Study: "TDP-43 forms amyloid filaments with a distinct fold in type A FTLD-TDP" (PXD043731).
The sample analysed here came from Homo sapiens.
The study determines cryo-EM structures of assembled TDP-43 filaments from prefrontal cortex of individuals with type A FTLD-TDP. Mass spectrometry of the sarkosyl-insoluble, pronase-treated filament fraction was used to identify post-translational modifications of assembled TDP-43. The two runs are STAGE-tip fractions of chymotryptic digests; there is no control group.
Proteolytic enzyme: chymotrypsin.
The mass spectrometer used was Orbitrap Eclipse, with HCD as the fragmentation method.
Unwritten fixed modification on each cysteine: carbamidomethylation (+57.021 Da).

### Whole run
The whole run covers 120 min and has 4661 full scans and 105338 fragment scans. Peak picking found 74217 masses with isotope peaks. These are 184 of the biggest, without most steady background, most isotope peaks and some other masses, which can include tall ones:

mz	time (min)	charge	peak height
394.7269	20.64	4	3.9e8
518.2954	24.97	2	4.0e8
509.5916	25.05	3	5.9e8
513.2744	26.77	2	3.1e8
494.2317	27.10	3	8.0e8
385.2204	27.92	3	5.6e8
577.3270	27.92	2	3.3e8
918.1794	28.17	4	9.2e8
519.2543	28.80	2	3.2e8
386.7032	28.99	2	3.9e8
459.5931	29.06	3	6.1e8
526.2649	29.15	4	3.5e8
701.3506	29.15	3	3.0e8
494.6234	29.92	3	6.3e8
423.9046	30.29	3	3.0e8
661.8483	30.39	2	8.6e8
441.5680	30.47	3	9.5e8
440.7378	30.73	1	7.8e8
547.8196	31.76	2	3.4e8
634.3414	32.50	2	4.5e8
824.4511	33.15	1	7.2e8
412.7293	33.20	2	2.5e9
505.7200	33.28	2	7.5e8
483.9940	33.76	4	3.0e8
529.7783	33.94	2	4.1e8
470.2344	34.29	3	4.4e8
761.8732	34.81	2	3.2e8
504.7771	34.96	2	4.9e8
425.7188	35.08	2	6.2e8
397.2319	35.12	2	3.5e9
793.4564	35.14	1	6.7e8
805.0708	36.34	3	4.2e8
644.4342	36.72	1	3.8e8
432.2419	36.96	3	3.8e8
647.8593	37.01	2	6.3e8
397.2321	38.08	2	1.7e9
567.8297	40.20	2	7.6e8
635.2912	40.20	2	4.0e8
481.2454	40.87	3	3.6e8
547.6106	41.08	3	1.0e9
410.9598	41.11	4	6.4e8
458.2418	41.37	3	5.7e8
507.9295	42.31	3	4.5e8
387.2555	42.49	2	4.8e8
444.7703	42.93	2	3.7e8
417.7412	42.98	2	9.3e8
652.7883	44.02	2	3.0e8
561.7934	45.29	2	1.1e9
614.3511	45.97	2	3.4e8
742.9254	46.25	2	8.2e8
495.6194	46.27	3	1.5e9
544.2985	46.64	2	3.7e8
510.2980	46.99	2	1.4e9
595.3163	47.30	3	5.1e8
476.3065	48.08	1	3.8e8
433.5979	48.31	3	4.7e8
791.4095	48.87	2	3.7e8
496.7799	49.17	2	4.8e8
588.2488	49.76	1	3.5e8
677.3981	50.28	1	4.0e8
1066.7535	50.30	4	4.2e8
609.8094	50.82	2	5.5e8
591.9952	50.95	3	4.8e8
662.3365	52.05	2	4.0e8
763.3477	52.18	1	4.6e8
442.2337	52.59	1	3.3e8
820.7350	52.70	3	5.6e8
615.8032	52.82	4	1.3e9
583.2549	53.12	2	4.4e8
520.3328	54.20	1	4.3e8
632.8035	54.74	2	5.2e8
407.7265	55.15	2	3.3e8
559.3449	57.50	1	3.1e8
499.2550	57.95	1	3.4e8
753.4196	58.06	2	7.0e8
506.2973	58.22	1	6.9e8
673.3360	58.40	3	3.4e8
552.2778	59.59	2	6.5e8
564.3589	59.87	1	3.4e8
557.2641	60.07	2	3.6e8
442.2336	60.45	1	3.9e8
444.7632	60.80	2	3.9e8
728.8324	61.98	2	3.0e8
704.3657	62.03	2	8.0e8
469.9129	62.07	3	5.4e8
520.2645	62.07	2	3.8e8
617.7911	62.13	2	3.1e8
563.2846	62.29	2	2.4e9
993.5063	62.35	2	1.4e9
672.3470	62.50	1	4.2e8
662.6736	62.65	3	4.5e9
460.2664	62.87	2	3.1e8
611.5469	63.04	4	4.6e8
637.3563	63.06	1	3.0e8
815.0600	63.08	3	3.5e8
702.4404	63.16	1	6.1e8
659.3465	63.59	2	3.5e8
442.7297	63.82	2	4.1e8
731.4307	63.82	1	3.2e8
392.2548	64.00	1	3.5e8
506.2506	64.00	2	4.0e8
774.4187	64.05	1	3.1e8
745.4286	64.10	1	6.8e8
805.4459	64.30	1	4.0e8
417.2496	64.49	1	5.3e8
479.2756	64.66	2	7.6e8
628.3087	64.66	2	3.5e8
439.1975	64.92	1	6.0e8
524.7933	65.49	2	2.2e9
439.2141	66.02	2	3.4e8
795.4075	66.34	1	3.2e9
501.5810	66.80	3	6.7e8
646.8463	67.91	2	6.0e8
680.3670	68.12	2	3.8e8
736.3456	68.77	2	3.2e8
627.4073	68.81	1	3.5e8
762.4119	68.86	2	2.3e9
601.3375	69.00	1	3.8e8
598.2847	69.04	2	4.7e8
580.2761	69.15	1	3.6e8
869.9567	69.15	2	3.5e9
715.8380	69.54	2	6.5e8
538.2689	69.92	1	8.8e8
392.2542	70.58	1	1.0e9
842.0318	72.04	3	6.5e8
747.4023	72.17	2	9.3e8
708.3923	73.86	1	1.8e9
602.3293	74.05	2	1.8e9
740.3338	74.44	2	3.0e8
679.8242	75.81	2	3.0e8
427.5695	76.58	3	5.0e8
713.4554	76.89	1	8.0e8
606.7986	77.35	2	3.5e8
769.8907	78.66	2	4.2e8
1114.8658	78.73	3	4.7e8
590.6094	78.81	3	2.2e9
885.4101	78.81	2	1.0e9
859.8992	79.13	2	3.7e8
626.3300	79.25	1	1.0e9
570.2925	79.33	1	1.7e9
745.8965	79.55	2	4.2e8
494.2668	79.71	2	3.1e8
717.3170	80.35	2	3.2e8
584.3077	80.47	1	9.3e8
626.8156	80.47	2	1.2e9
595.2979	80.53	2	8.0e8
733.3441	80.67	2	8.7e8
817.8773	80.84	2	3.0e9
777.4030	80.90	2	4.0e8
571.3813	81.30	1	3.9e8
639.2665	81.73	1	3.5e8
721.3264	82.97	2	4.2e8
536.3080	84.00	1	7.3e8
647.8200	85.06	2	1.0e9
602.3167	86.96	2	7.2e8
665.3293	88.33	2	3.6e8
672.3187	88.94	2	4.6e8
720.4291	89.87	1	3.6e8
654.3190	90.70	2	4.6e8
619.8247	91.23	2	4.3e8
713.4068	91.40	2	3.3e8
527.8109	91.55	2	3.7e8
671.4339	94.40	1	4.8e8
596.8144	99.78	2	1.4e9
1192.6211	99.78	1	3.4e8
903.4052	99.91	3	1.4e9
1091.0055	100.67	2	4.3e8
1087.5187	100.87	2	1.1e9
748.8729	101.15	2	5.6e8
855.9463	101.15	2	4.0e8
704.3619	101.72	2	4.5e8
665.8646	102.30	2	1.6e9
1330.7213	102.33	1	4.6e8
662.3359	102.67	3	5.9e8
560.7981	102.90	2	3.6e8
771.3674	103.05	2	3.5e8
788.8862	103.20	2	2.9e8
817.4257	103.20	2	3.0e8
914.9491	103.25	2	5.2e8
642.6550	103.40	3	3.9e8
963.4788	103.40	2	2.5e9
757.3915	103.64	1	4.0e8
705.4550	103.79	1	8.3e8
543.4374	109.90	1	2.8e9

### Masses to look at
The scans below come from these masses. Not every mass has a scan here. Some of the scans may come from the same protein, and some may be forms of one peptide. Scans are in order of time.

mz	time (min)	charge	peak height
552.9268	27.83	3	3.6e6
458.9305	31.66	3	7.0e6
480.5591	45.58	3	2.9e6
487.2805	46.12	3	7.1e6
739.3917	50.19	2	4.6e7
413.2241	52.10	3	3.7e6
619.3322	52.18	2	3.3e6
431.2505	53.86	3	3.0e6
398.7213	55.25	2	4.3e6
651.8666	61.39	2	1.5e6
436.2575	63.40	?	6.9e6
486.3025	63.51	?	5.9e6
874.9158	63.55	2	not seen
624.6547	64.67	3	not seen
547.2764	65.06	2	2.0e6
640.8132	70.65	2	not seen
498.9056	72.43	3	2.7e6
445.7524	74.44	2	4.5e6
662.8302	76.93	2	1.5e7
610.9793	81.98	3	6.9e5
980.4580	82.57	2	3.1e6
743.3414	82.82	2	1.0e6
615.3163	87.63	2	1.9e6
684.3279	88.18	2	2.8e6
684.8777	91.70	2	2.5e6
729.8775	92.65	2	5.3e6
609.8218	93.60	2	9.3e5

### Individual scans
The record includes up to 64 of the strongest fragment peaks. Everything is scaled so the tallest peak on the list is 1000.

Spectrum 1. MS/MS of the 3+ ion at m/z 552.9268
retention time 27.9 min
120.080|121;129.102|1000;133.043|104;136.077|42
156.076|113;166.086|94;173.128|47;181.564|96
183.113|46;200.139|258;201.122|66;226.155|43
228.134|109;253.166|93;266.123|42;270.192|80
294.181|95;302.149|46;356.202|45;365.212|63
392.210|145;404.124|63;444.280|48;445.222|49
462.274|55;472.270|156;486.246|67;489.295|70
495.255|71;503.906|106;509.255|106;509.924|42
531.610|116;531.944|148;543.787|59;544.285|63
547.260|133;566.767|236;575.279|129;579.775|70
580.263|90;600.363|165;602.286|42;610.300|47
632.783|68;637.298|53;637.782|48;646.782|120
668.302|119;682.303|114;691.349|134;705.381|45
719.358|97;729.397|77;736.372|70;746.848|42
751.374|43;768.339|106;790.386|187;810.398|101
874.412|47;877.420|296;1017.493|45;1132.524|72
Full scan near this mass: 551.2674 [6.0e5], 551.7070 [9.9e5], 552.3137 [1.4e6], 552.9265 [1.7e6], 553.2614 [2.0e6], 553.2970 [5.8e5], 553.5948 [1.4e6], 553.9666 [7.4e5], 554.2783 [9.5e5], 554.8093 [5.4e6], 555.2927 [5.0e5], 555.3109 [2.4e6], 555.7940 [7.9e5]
Proposed peptide: IRMAKECGADCAKF - confident
Assigned peaks:
566.767: b10++
600.363: b5
472.270: b4
547.260: precursor-NH3+++
120.080: imm F
646.782: b11++
682.303: b12++
509.255: b9++
768.339: y7
133.043: imm C(cam)
294.181: y2
166.086: y1
253.166: b2-NH3
270.192: b2
729.397: b6
1132.524: b10
201.122: b3++
404.124: internal-CGAD
365.212: y3
445.222: b7++
637.782: b11-H2O++
183.113: y3++
356.202: b6-H2O++
1017.493: b9

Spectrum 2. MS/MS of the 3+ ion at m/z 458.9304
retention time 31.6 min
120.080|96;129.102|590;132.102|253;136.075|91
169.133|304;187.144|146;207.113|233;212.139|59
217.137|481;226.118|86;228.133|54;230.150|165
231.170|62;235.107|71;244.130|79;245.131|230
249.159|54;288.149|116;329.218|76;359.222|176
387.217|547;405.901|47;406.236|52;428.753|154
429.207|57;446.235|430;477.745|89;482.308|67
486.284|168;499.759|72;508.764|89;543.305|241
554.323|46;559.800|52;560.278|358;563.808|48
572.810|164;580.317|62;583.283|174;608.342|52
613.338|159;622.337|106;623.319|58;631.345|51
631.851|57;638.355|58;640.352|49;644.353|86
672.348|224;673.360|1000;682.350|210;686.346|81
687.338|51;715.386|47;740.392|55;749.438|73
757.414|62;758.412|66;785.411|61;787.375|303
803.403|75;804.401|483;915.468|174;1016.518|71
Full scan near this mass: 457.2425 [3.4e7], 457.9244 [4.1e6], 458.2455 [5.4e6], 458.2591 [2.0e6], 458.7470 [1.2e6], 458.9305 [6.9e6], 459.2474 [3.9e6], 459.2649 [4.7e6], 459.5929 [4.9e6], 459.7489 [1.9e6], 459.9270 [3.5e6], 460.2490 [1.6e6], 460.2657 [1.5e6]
Proposed peptide: RMVVGEDKTKVL - confident
Assigned peaks:
387.217: b3
787.375: b7
132.102: y1
543.305: b5
672.348: b6
359.222: a3
915.468: b8
486.284: b4
572.810: b10++
613.338: b11-H2O++
288.149: b2
622.337: b11++
508.764: b9++
644.353: a6
329.218: internal-TKV
499.759: b9-H2O++
1016.518: b9
231.170: y2
563.808: b10-H2O++

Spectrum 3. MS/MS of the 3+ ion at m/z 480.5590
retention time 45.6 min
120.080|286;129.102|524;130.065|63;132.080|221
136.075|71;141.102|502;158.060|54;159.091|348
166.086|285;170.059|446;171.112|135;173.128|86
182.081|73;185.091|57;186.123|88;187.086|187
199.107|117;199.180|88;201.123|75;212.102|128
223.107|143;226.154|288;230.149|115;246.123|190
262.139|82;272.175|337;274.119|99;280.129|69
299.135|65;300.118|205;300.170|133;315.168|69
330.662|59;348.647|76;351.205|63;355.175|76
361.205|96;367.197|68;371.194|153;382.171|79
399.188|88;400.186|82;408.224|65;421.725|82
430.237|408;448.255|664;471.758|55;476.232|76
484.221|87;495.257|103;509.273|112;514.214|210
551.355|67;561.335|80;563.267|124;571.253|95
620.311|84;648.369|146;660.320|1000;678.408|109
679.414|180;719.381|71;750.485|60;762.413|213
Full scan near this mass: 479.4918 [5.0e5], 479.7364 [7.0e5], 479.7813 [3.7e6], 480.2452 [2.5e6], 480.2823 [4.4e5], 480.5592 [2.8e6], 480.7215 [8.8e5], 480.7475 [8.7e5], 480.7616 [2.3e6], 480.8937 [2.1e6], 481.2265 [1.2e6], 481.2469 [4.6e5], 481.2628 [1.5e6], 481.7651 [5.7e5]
Proposed peptide: WGKESPDMTKNF - probable
Assigned peaks:
159.091: imm W
120.080: imm F
166.086: y1
509.273: y4
571.253: b5-NH3
484.221: b4-NH3
355.175: b3-NH3
280.129: y2
408.224: y3
Likely co-fragmented peptide: TPNSIPKGF [z=2] - b2 199.107, y2 223.107, y3 351.205, b4 400.186, y4 448.255, y5 561.335, y6 648.369, y7 762.413

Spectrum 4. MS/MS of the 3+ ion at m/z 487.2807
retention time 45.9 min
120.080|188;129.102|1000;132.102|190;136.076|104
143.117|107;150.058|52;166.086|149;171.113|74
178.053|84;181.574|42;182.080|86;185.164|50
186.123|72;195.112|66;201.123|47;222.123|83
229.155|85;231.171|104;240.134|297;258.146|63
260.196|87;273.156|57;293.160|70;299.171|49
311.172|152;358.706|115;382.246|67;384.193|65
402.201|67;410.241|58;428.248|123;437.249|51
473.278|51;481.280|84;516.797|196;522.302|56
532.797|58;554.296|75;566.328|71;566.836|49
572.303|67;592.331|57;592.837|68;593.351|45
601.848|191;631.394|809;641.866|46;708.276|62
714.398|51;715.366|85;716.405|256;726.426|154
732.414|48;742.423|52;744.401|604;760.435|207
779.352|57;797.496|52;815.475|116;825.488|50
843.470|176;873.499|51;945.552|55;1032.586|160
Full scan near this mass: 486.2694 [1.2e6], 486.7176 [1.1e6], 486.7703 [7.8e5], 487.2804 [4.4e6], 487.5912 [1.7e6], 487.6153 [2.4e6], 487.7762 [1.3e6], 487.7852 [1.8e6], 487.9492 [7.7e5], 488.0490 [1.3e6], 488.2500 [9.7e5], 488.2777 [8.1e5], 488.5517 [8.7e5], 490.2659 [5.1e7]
Proposed peptide: EKAVSGKEPRFVL - confident
Assigned peaks:
631.394: y5
240.134: b2-H2O
760.435: y6
516.797: y9++
601.848: y11++
132.102: y1
120.080: imm F
1032.586: y9
311.172: b3-H2O
428.248: b4
143.117: internal-AV-CO
231.171: y2
481.280: precursor-H2O+++
554.296: b6-H2O
171.113: internal-AV
186.123: internal-GK
566.328: y10++
592.837: y11-H2O++
402.201: internal-SGKE
572.303: b6
258.146: b2
532.797: b10-H2O++
410.241: b4-H2O
273.156: internal-SGK
945.552: y8
742.423: y6-H2O
473.278: y8++

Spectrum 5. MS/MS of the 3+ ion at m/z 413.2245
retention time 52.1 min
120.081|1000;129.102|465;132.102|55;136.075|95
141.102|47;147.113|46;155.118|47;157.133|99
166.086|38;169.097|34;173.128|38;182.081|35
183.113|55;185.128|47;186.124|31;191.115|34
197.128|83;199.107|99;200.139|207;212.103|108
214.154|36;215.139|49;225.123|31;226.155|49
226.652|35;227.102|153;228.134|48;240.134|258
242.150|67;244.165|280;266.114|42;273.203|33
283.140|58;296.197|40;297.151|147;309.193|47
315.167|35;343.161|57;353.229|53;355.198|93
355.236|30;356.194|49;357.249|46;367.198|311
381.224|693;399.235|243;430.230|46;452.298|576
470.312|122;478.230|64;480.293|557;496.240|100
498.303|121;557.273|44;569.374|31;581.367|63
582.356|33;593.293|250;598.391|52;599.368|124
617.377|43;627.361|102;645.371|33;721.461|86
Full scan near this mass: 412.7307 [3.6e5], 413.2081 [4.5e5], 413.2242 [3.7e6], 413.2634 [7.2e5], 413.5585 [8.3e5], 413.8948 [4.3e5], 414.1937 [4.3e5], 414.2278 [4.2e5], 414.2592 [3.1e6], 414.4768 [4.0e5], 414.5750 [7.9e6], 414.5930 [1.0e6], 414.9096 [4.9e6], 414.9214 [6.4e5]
Proposed peptide: EIRVFPEKGY - confident
Assigned peaks:
120.081: imm F
381.224: b3-H2O
480.293: b4-H2O
367.198: y3
593.293: y5
399.235: b3
227.102: internal-PE
297.151: y5++
470.312: a4
498.303: b4
627.361: b5-H2O
496.240: y4
199.107: internal-PE-CO
136.075: imm Y
355.198: internal-PEK
478.230: y4-H2O
215.139: a2
617.377: a5
315.167: internal-EKG
182.081: y1
191.115: b3-H2O++
645.371: b5
186.124: internal-KG
225.123: b2-H2O

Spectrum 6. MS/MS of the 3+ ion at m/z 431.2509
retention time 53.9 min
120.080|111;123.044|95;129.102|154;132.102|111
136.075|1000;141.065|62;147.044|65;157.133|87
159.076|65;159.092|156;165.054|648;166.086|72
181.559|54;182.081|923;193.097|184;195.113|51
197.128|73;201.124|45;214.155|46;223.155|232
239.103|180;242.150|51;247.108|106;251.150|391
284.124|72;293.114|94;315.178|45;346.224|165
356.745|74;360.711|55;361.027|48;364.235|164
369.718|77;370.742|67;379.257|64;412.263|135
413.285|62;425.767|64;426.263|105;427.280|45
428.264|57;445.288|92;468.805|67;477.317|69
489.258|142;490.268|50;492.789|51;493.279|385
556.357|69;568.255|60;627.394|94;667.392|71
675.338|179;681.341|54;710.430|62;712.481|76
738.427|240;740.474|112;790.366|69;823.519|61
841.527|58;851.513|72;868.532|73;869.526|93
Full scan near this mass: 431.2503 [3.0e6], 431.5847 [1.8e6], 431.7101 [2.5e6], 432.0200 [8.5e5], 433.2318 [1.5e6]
Proposed peptide: TGRIKAIQLEY - confident
Assigned peaks:
136.075: imm Y
182.081: y1
740.474: b7
426.263: b8-NH3++
627.394: b6
293.114: y2-H2O
712.481: a7
868.532: b8
851.513: b8-NH3
556.357: b5
370.742: b7++
159.076: b2
425.767: b8-H2O++
141.065: b2-H2O
428.264: b4
315.178: b3

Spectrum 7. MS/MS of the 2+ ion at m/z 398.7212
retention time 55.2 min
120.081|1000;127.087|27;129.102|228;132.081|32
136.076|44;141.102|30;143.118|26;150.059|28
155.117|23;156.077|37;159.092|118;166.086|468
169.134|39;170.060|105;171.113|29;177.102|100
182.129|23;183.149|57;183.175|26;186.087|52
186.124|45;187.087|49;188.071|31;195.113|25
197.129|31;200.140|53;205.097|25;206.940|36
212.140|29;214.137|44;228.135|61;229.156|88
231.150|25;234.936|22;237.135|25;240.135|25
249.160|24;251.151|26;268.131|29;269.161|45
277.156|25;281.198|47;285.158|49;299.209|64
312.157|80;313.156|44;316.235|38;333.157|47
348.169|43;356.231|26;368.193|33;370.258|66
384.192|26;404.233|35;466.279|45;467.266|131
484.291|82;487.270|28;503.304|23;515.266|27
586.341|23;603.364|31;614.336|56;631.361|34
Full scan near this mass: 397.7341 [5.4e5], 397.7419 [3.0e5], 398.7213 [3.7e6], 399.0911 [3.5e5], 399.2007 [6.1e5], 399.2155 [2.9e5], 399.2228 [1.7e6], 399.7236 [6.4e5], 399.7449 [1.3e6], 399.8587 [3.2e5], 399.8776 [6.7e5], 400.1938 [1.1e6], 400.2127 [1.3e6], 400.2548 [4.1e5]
Proposed peptide: KAVQGFF - probable
Assigned peaks:
120.081: imm F
166.086: y1
467.266: b5-NH3
177.102: internal-GF-CO
484.291: b5
299.209: b3
228.135: internal-VQ
614.336: b6-NH3
200.140: b2
186.087: internal-QG
285.158: internal-VQG
333.157: internal-QGF
281.198: b3-H2O
466.279: b5-H2O
214.137: b4++
313.156: y2
631.361: b6
603.364: a6
171.113: internal-AV
143.118: internal-AV-CO
205.097: internal-GF
182.129: b2-H2O

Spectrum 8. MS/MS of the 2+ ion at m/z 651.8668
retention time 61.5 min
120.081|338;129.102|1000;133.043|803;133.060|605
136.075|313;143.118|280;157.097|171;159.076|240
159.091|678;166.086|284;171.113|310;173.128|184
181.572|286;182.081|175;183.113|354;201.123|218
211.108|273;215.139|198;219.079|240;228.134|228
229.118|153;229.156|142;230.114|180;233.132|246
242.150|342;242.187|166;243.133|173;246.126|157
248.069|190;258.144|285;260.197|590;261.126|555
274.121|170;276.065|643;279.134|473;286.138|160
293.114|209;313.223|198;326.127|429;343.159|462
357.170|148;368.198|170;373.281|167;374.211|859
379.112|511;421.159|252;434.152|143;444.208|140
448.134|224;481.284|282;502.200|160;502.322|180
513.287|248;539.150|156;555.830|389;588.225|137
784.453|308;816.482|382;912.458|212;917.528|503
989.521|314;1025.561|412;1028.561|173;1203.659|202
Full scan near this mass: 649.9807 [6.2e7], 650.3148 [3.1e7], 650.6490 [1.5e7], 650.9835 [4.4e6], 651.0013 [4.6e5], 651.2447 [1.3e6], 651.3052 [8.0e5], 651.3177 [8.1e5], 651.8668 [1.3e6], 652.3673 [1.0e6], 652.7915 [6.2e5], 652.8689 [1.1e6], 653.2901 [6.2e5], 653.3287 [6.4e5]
Proposed peptide: VGTQTSQVEIKL - confident
Assigned peaks:
129.102: a2
260.197: y2
917.528: y8
816.482: y7
258.144: b3
1203.659: y11
502.322: y4
1028.561: y9-NH3
157.097: b2
373.281: y3
242.187: y2-H2O
444.208: internal-SQVE

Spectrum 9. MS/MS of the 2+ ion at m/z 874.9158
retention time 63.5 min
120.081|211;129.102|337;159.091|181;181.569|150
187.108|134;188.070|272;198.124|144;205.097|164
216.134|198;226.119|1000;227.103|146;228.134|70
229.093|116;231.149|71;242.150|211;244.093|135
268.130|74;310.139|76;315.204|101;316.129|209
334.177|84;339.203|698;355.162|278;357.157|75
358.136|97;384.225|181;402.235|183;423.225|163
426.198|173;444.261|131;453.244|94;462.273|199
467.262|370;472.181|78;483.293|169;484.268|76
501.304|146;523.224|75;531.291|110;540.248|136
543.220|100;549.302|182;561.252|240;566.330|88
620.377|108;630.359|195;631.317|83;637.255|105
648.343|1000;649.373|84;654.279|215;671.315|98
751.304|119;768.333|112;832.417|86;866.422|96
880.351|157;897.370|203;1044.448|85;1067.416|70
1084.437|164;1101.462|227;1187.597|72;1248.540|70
Proposed peptide: VSKSVFPEQANNNEW - confident
Assigned peaks:
355.162: internal-PEQ
1101.462: y9
120.081: imm F
316.129: y2-H2O
462.273: internal-KSVF
630.359: b6-H2O
402.235: b4
159.091: imm W
384.225: b4-H2O
426.198: internal-PEQA
483.293: b5-H2O
1084.437: y9-NH3
205.097: y1
501.304: b5
187.108: b2
315.204: b3
358.136: internal-NNE
334.177: internal-SVF
472.181: internal-NNNE
1187.597: b11
1248.540: y10

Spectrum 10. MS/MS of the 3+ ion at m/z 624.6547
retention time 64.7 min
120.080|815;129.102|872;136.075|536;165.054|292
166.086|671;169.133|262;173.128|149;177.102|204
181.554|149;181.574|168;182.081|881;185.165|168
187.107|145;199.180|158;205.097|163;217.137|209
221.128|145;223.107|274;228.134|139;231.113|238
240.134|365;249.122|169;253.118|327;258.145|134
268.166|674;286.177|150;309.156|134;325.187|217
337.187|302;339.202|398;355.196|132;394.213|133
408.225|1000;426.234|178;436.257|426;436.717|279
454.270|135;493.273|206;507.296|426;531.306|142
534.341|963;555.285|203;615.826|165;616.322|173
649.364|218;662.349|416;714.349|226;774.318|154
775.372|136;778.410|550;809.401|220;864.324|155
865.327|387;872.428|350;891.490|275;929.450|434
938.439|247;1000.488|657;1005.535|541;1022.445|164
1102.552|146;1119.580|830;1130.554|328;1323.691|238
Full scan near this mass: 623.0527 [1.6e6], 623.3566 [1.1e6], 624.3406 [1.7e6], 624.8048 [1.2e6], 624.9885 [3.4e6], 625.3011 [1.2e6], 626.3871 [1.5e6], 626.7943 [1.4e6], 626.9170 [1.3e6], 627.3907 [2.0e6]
Proposed peptide: KQLASEDISHITPTQGF - probable
Assigned peaks:
120.080: b2-H2O++
166.086: y1
662.349: b12++
240.134: b2-NH3
872.428: y16++
223.107: y2
1323.691: b12
555.285: b10++
205.097: y2-H2O
Likely co-fragmented peptide: KNNIEDVRLF [z=2] - y4 534.341, y5 649.364, y6 778.410, y7 891.490, y8 1005.535, y9 1119.580

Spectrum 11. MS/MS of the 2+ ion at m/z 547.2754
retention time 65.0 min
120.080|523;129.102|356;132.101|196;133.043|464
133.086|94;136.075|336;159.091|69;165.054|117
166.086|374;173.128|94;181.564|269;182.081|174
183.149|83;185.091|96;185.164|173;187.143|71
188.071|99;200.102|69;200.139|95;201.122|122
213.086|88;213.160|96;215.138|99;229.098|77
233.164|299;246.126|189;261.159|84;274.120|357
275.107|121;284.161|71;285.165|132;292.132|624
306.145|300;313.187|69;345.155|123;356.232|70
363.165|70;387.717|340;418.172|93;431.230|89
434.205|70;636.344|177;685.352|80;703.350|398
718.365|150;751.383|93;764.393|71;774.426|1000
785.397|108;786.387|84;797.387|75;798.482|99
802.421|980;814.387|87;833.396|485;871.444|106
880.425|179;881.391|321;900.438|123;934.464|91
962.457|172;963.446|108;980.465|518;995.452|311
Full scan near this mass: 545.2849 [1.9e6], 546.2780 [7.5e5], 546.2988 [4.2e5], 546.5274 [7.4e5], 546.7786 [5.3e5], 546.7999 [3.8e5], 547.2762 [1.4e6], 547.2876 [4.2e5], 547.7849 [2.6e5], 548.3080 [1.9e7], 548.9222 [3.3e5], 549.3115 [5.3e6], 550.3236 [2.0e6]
Proposed peptide: LFDRNGVCL - confident
Assigned peaks:
774.426: a7
802.421: b7
292.132: y2
120.080: imm F
980.465: y8
833.396: y7
133.043: imm C(cam)
703.350: b6
274.120: y2-H2O
233.164: a2
132.101: y1
962.457: b8
718.365: y6
785.397: b7-NH3
963.446: y8-NH3
261.159: b2

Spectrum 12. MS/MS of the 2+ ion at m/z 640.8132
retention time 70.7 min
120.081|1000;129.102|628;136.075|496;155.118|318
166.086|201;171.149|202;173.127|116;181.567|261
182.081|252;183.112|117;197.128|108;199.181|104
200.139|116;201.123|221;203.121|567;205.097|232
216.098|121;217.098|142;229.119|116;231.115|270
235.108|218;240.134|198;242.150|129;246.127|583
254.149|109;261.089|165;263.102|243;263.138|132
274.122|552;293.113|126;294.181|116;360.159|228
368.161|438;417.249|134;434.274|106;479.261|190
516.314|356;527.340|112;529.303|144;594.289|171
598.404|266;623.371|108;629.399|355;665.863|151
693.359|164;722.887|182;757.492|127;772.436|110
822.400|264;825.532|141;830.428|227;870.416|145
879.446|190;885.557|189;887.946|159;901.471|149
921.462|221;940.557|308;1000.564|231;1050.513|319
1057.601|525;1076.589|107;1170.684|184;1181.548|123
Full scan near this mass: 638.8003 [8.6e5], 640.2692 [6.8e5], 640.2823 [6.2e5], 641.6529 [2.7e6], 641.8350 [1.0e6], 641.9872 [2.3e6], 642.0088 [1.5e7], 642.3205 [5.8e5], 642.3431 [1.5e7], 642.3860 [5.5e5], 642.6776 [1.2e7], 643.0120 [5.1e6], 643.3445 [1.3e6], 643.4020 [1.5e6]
Proposed peptide: VMEVEVDGQKF - confident
Assigned peaks:
120.081: imm F
203.121: a2
1050.513: y9
231.115: b2
822.400: y7
360.159: b3
921.462: y8
166.086: y1
479.261: y4
594.289: y5
693.359: y6
1181.548: y10
294.181: y2
Likely co-fragmented peptide: FDTNNCLGDQKLVERL [z=3] - b2 263.102, y3 417.249, y4 516.314, y5 629.399, y6 757.492, y7 885.557, y9 1057.601, y10 1170.684

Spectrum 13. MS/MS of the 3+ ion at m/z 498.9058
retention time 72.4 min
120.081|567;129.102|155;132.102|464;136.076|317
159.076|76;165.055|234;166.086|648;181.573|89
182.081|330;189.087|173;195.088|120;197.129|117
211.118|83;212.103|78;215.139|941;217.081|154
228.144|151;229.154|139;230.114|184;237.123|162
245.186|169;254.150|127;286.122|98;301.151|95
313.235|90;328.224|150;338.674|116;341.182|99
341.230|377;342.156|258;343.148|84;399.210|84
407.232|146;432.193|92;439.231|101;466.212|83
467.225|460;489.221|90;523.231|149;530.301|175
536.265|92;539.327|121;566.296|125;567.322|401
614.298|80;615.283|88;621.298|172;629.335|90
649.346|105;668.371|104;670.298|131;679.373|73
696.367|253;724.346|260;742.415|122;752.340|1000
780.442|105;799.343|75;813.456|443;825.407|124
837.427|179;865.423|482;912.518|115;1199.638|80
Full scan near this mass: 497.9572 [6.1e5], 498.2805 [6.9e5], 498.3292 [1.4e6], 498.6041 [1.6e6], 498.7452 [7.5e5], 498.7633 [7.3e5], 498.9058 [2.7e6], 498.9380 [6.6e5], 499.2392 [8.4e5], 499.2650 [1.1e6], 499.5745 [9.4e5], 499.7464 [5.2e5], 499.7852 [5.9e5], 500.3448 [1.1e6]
Proposed peptide: ARLPEEEFGHFY - confident
Assigned peaks:
120.081: imm F
567.322: b5
341.230: b3
182.081: y1
136.076: imm Y
342.156: internal-FGH
696.367: b6
228.144: b2
523.231: y4
670.298: y5
825.407: b7
539.327: a5
668.371: a6
313.235: a3
489.221: internal-FGHF
466.212: y3
211.118: b2-NH3
799.343: y6
Likely co-fragmented peptide: SEIHPGMLL [z=2] - y1 132.102, b2 217.081, y2 245.186, b4 467.225, y5 530.301, b6 621.298, b7 752.340, y7 780.442, b8 865.423

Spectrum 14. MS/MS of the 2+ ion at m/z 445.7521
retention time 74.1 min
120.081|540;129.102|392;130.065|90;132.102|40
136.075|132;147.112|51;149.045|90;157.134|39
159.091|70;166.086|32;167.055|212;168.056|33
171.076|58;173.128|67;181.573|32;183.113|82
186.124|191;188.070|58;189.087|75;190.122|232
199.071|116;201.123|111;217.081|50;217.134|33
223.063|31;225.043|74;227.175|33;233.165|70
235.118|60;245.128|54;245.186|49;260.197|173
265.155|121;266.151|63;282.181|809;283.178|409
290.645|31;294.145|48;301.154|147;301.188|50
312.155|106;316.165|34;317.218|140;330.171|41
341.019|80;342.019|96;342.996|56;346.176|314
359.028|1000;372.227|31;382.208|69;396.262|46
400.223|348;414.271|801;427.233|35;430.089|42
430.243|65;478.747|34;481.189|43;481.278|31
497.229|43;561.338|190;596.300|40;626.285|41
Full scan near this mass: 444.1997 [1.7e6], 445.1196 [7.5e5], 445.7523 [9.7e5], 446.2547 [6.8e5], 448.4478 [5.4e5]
Proposed peptide: ESLFPGKL - confident
Assigned peaks:
414.271: y4
120.081: imm F
283.178: internal-PGK
561.338: y5
260.197: y2
317.218: y3
199.071: b2-H2O
312.155: b3-H2O
189.087: a2
430.243: internal-FPGK
217.081: b2
396.262: y4-H2O
132.102: y1
372.227: y7-H2O++

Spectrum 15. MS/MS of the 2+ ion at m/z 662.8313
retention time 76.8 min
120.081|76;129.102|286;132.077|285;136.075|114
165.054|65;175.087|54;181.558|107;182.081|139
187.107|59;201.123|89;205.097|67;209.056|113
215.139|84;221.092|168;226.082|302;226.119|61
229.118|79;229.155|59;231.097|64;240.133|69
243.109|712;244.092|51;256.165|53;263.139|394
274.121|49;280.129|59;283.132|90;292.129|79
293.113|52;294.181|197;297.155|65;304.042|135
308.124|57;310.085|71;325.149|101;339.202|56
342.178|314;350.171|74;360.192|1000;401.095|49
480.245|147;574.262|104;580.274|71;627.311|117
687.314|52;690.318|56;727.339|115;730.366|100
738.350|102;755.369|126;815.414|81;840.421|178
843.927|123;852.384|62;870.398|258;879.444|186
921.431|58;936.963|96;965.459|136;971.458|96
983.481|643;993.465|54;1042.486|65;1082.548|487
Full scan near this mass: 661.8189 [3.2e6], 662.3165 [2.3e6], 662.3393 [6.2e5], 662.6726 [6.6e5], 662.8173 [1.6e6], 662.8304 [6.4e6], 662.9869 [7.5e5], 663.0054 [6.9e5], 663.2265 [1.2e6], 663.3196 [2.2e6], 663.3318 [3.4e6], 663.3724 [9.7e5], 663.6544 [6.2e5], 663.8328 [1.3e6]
Proposed peptide: NQVLDQFGEKF - confident
Assigned peaks:
243.109: b2
983.481: y8
1082.548: y9
342.178: b3
226.082: b2-NH3
870.398: y7
294.181: y2
480.245: y4
755.369: y6
627.311: y5
738.350: y6-NH3
325.149: b3-NH3
120.081: imm F
852.384: y7-H2O

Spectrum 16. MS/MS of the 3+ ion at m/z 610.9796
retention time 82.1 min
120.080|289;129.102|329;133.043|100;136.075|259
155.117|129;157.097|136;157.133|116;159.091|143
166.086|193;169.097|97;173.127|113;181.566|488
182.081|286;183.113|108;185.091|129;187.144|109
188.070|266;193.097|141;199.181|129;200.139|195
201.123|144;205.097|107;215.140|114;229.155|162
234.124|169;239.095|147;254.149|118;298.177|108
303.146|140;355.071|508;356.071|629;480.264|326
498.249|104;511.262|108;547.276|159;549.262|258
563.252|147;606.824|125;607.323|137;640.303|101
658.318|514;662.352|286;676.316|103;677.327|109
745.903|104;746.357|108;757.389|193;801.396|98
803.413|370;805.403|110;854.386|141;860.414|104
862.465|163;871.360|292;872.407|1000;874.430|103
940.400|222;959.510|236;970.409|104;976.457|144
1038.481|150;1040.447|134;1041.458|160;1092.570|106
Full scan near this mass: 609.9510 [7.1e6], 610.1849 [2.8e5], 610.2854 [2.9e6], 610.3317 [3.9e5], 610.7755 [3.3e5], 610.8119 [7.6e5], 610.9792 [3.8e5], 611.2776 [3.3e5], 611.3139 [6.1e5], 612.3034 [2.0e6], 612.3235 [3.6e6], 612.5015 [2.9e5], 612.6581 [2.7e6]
Proposed peptide: ESRGVEVDPSLIKDTW - probable
Assigned peaks:
872.407: b8
658.318: b6
480.264: y8++
662.352: y5
549.262: y4
959.510: y8
757.389: b7
862.465: y7
1038.481: b10-H2O
159.091: imm W
854.386: b8-H2O
805.403: b15-NH3++
298.177: internal-PSL
511.262: b5-H2O
205.097: y1
640.303: b6-H2O

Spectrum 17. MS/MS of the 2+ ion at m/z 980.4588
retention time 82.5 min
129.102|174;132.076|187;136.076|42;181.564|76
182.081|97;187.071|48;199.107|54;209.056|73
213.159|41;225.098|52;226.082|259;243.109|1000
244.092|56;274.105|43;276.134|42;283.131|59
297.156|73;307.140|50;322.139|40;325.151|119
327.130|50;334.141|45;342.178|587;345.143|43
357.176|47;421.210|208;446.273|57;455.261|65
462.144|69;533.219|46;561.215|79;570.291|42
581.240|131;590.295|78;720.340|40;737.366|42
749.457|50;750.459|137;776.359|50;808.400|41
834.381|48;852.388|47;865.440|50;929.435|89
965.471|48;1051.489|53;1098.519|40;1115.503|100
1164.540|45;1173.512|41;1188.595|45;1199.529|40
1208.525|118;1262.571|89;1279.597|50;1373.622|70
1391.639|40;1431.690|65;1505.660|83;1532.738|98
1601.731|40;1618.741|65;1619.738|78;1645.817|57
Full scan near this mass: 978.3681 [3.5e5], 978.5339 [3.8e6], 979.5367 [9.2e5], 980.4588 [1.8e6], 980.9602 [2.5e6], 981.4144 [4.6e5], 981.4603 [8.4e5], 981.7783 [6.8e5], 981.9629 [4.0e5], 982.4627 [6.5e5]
Compared with scan 15, this peptide measures about 635.25 Da heavier. The peaks in common include scan 15's b2 and b3. Moved by the same mass: scan 15's y2 to 929.435 (y8 here), y4 to 1115.503 (y10 here), y5 to 1262.571 (y11 here), y7 to 1505.660 (y13 here), y8 to 1618.741 (y14 here).
Proposed peptide: NQVLDQFGEKFQADGTY - confident
Assigned peaks:
243.109: b2
342.178: b3
226.082: b2-NH3
325.151: b3-NH3
1115.503: y10
182.081: y1
929.435: y8
1262.571: y11
1505.660: y13
1619.738: y14 13C
1373.622: y12-NH3
455.261: b4
1618.741: y14
283.131: y2
244.092: internal-DQ
225.098: b2-H2O
187.071: internal-GE
357.176: internal-LDQ
334.141: internal-FGE
345.143: internal-ADGT
274.105: internal-DGT
570.291: b5
136.076: imm Y
276.134: internal-QF
213.159: internal-VL
322.139: y3-H2O
1601.731: y14-NH3

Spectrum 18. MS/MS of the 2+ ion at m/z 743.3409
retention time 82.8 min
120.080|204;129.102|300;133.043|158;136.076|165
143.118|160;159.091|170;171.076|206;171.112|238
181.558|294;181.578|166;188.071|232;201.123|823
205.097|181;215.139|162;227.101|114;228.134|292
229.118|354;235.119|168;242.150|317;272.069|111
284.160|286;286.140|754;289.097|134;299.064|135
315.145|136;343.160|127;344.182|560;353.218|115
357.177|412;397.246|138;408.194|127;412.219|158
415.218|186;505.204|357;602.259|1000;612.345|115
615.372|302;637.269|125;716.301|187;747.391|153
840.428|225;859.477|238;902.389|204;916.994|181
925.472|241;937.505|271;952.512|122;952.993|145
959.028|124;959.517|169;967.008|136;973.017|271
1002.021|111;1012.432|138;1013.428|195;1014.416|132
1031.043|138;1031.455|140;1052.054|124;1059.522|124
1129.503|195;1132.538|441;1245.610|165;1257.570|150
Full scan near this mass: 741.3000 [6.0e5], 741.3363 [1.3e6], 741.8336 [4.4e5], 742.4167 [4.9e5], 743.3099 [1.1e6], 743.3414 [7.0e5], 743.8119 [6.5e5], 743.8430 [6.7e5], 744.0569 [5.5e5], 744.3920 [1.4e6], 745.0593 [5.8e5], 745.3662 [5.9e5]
Proposed peptide: DIGAVQWNPHDSF - confident
Assigned peaks:
602.259: y5
201.123: a2
286.140: b3
357.177: b4
505.204: y4
229.118: b2
242.150: internal-IGA
228.134: internal-GAV
120.080: imm F
1129.503: y9
716.301: y6
159.091: imm W
1257.570: y11
1012.432: y8-H2O

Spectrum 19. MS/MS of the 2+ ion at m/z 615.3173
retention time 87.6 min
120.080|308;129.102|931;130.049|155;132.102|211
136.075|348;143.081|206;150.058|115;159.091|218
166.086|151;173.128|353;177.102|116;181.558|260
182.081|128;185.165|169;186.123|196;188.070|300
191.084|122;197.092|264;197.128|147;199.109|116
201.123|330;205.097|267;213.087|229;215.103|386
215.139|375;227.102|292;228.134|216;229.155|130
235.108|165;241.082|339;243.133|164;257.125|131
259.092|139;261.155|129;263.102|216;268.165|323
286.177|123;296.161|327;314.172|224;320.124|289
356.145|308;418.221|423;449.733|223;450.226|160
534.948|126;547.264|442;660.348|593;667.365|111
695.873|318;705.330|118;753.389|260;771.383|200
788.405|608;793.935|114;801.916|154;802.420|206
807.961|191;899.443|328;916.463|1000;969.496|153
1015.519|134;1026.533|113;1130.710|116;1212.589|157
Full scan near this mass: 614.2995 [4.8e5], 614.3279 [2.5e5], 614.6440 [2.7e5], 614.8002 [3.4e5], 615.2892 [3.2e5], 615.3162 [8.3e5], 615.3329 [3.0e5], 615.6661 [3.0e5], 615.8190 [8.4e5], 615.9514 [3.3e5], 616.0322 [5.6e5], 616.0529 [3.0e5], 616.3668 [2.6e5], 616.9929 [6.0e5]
Proposed peptide: (ac)-ATVQQLEGRW - confident
Assigned peaks:
916.463: y7
788.405: y6
660.348: y5
547.264: y4
418.221: y3
215.103: b2
899.443: y7-NH3
296.161: b3-H2O
205.097: y1
197.092: b2-H2O
314.172: b3
449.733: y7-H2O++
159.091: imm W
771.383: y6-NH3
450.226: y7-NH3++
286.177: a3

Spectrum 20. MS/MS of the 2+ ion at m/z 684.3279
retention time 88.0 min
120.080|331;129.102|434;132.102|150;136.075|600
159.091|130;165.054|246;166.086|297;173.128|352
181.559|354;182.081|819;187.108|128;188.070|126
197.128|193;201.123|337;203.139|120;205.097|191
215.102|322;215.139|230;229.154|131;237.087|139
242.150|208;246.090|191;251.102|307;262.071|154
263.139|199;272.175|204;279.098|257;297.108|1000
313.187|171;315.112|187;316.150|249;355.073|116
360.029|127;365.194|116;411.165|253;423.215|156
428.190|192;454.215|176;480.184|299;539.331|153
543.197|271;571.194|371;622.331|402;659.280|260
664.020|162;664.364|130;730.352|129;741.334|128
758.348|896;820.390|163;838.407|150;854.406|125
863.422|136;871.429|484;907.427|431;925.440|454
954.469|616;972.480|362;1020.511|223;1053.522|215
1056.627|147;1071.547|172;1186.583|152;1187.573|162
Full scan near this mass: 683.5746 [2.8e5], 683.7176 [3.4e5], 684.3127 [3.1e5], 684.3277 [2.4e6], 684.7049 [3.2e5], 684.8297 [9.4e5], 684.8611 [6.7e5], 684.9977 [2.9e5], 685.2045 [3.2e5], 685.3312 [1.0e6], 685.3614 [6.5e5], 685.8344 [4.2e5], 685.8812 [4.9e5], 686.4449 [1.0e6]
Proposed peptide: KNWDDVLTVDY - confident
Assigned peaks:
297.108: y2
758.348: b6
182.081: y1
954.469: b8-H2O
136.075: imm Y
871.429: b7
972.480: b8
659.280: b5
279.098: y2-H2O
316.150: internal-TVD
1071.547: b9
1186.583: b10
159.091: imm W
730.352: a6
854.406: b7-NH3

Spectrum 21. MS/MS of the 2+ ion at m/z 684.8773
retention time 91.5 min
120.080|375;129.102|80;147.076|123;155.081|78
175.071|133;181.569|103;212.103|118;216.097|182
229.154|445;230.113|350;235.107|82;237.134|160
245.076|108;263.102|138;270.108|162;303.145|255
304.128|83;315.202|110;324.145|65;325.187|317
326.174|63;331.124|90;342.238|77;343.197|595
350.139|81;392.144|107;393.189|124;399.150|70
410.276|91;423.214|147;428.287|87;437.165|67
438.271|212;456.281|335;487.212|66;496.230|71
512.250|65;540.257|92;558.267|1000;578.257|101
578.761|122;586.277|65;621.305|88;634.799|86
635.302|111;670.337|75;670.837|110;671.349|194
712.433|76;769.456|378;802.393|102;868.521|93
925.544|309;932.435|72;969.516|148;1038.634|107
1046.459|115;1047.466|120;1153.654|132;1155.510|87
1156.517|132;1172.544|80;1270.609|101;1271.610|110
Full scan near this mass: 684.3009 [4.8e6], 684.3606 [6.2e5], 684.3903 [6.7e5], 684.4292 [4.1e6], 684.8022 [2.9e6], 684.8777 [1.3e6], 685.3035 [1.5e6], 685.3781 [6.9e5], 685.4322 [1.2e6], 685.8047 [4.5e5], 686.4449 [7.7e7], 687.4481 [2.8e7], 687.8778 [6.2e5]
Proposed peptide: NTDLGVGPIRDVL - probable
Assigned peaks:
769.456: y7
925.544: y9
216.097: b2
1153.654: y11
1038.634: y10
868.521: y8
331.124: b3
712.433: y6

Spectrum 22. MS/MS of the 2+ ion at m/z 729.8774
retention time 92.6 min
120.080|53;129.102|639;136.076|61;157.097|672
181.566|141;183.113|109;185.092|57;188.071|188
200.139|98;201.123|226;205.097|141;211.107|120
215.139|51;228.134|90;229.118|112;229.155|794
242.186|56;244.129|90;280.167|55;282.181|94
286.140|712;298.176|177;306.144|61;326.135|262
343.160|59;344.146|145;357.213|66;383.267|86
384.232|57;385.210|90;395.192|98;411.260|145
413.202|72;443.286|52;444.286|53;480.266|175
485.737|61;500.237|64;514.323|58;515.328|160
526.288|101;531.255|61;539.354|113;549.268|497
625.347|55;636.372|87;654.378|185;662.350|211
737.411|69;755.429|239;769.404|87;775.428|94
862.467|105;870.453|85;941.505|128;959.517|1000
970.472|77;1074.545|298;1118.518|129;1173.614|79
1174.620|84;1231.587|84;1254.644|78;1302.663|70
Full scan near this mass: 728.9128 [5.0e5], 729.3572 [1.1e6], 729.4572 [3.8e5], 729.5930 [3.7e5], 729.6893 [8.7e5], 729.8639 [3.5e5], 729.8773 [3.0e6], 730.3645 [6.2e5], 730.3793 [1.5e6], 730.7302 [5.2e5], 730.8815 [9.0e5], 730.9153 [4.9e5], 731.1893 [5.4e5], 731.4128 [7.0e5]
Against scan 16, the neutral mass is about 372.18 Da lighter. The peaks in common include that scan's y1, y4, y5, y7, y8 and y8++. Shifted by that mass: scan 16's b6 to 286.140 (b3 here), b7 to 385.210 (b4 here), b8 to 500.237 (b5 here).
Proposed peptide: GVEVDPSLIKDTW - confident
Assigned peaks:
959.517: y8
286.140: b3
157.097: b2
129.102: a2
549.268: y4
1074.545: y9
326.135: internal-EVD-H2O
201.123: internal-SL
662.350: y5
654.378: internal-PSLIKD
298.176: internal-PSL
480.266: y8++
411.260: internal-PSLI
344.146: internal-EVD
205.097: y1
941.505: y8-H2O
211.107: internal-VE-H2O
539.354: internal-PSLIK
229.118: internal-VE
183.113: internal-SL-H2O
862.467: y7
775.428: y6
244.129: internal-KD
385.210: b4
1174.620: y10 13C
1173.614: y10
1254.644: b12
413.202: internal-DPSL
1302.663: y11
357.213: a4
500.237: b5
306.144: y2
531.255: y4-H2O
185.092: internal-PS
242.186: internal-IK
280.167: internal-PSL-H2O

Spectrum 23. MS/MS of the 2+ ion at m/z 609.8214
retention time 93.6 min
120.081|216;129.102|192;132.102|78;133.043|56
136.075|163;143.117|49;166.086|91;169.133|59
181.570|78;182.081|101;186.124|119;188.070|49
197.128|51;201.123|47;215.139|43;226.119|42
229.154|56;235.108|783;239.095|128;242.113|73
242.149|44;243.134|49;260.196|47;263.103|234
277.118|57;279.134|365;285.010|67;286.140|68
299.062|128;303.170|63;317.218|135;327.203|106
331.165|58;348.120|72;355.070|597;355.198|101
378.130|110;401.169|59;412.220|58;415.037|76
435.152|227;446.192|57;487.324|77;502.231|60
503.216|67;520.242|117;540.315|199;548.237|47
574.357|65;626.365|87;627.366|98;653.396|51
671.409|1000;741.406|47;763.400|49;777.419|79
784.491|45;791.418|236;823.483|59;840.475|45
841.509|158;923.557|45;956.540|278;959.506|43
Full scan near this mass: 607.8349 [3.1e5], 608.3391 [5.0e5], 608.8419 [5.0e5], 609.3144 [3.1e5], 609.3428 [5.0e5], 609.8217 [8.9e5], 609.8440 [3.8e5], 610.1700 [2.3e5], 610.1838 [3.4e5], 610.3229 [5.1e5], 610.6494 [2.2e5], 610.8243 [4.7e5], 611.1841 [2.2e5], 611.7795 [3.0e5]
Proposed peptide: DFDGLPSGIGKL - confident
Assigned peaks:
671.409: y7
235.108: a2
956.540: y10
263.103: b2
435.152: b4
120.081: imm F
540.315: internal-PSGIGK
841.509: y9
317.218: y3
186.124: internal-GK
520.242: a5
378.130: b3
327.203: y7-H2O++
355.198: internal-GLPS
132.102: y1
487.324: y5
242.113: internal-PSG
286.140: internal-DGL
574.357: y6
412.220: internal-PSGIG
653.396: y7-H2O
548.237: b5
260.196: y2
784.491: y8

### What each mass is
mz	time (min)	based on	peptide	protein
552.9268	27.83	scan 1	IRMAKECGADCAKF	NANS
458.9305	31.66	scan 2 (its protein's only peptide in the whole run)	RMVVGEDKTKVL	TAMM41 (rests on one peptide)
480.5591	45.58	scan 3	WGKESPDMTKNF	TIAL1
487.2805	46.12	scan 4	EKAVSGKEPRFVL	PSMD3
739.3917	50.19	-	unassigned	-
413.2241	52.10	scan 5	EIRVFPEKGY	TIAL1
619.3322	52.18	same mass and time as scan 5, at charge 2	EIRVFPEKGY	TIAL1
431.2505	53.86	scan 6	TGRIKAIQLEY	PSMD3
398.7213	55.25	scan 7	KAVQGFF	PSMD3
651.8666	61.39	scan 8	VGTQTSQVEIKL	FLII
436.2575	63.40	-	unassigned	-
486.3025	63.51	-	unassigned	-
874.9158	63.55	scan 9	VSKSVFPEQANNNEW	PSMD3
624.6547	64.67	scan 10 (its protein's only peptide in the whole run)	KQLASEDISHITPTQGF	ARL3 (rests on one peptide)
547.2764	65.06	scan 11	LFDRNGVCL	TRAPPC1
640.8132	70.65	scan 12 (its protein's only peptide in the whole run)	VMEVEVDGQKF	STRBP (or a close relative) (rests on one peptide)
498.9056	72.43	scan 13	ARLPEEEFGHFY	FLII
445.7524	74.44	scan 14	ESLFPGKL	FLII
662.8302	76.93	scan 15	NQVLDQFGEKF	PSMD3
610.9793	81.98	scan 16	ESRGVEVDPSLIKDTW	OPA1
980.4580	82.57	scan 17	NQVLDQFGEKFQADGTY	PSMD3
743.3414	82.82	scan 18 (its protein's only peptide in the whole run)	DIGAVQWNPHDSF	WDR59 (rests on one peptide)
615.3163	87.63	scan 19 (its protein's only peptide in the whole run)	(ac)-ATVQQLEGRW	FABP5 (rests on one peptide)
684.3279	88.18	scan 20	KNWDDVLTVDY	FLII
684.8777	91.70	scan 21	NTDLGVGPIRDVL	TRAPPC1
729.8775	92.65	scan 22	GVEVDPSLIKDTW	OPA1
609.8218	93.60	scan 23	DFDGLPSGIGKL	FLII

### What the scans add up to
- Scans 3 and 5: 2 peptides of Nucleolysin TIAR (TIAL1, Q01085). These scans cover residues 233-242 and 274-285 of its 375 residues.
- Scans 4, 6, 7, 9, 15 and 17: 6 peptides of 26S proteasome non-ATPase regulatory subunit 3 (PSMD3, O43242). These scans cover residues 83-95, 115-121, 271-285, 292-302 and 376-392 of its 534 residues.
- Scans 8, 13, 14, 20 and 23: 5 peptides of Protein flightless-1 homolog (FLII, Q13045). These scans cover residues 305-316, 836-846, 918-929, 1009-1016 and 1208-1219 of its 1269 residues.
- Scans 11 and 21: 2 peptides of Trafficking protein particle complex subunit 1 (TRAPPC1, Q9Y5R8). These scans cover residues 8-16 and 85-97 of its 145 residues.
- Scans 16 and 22: 2 peptides of Dynamin-like GTPase OPA1, mitochondrial (OPA1, O60313). These scans cover residues 822-837 of its 960 residues.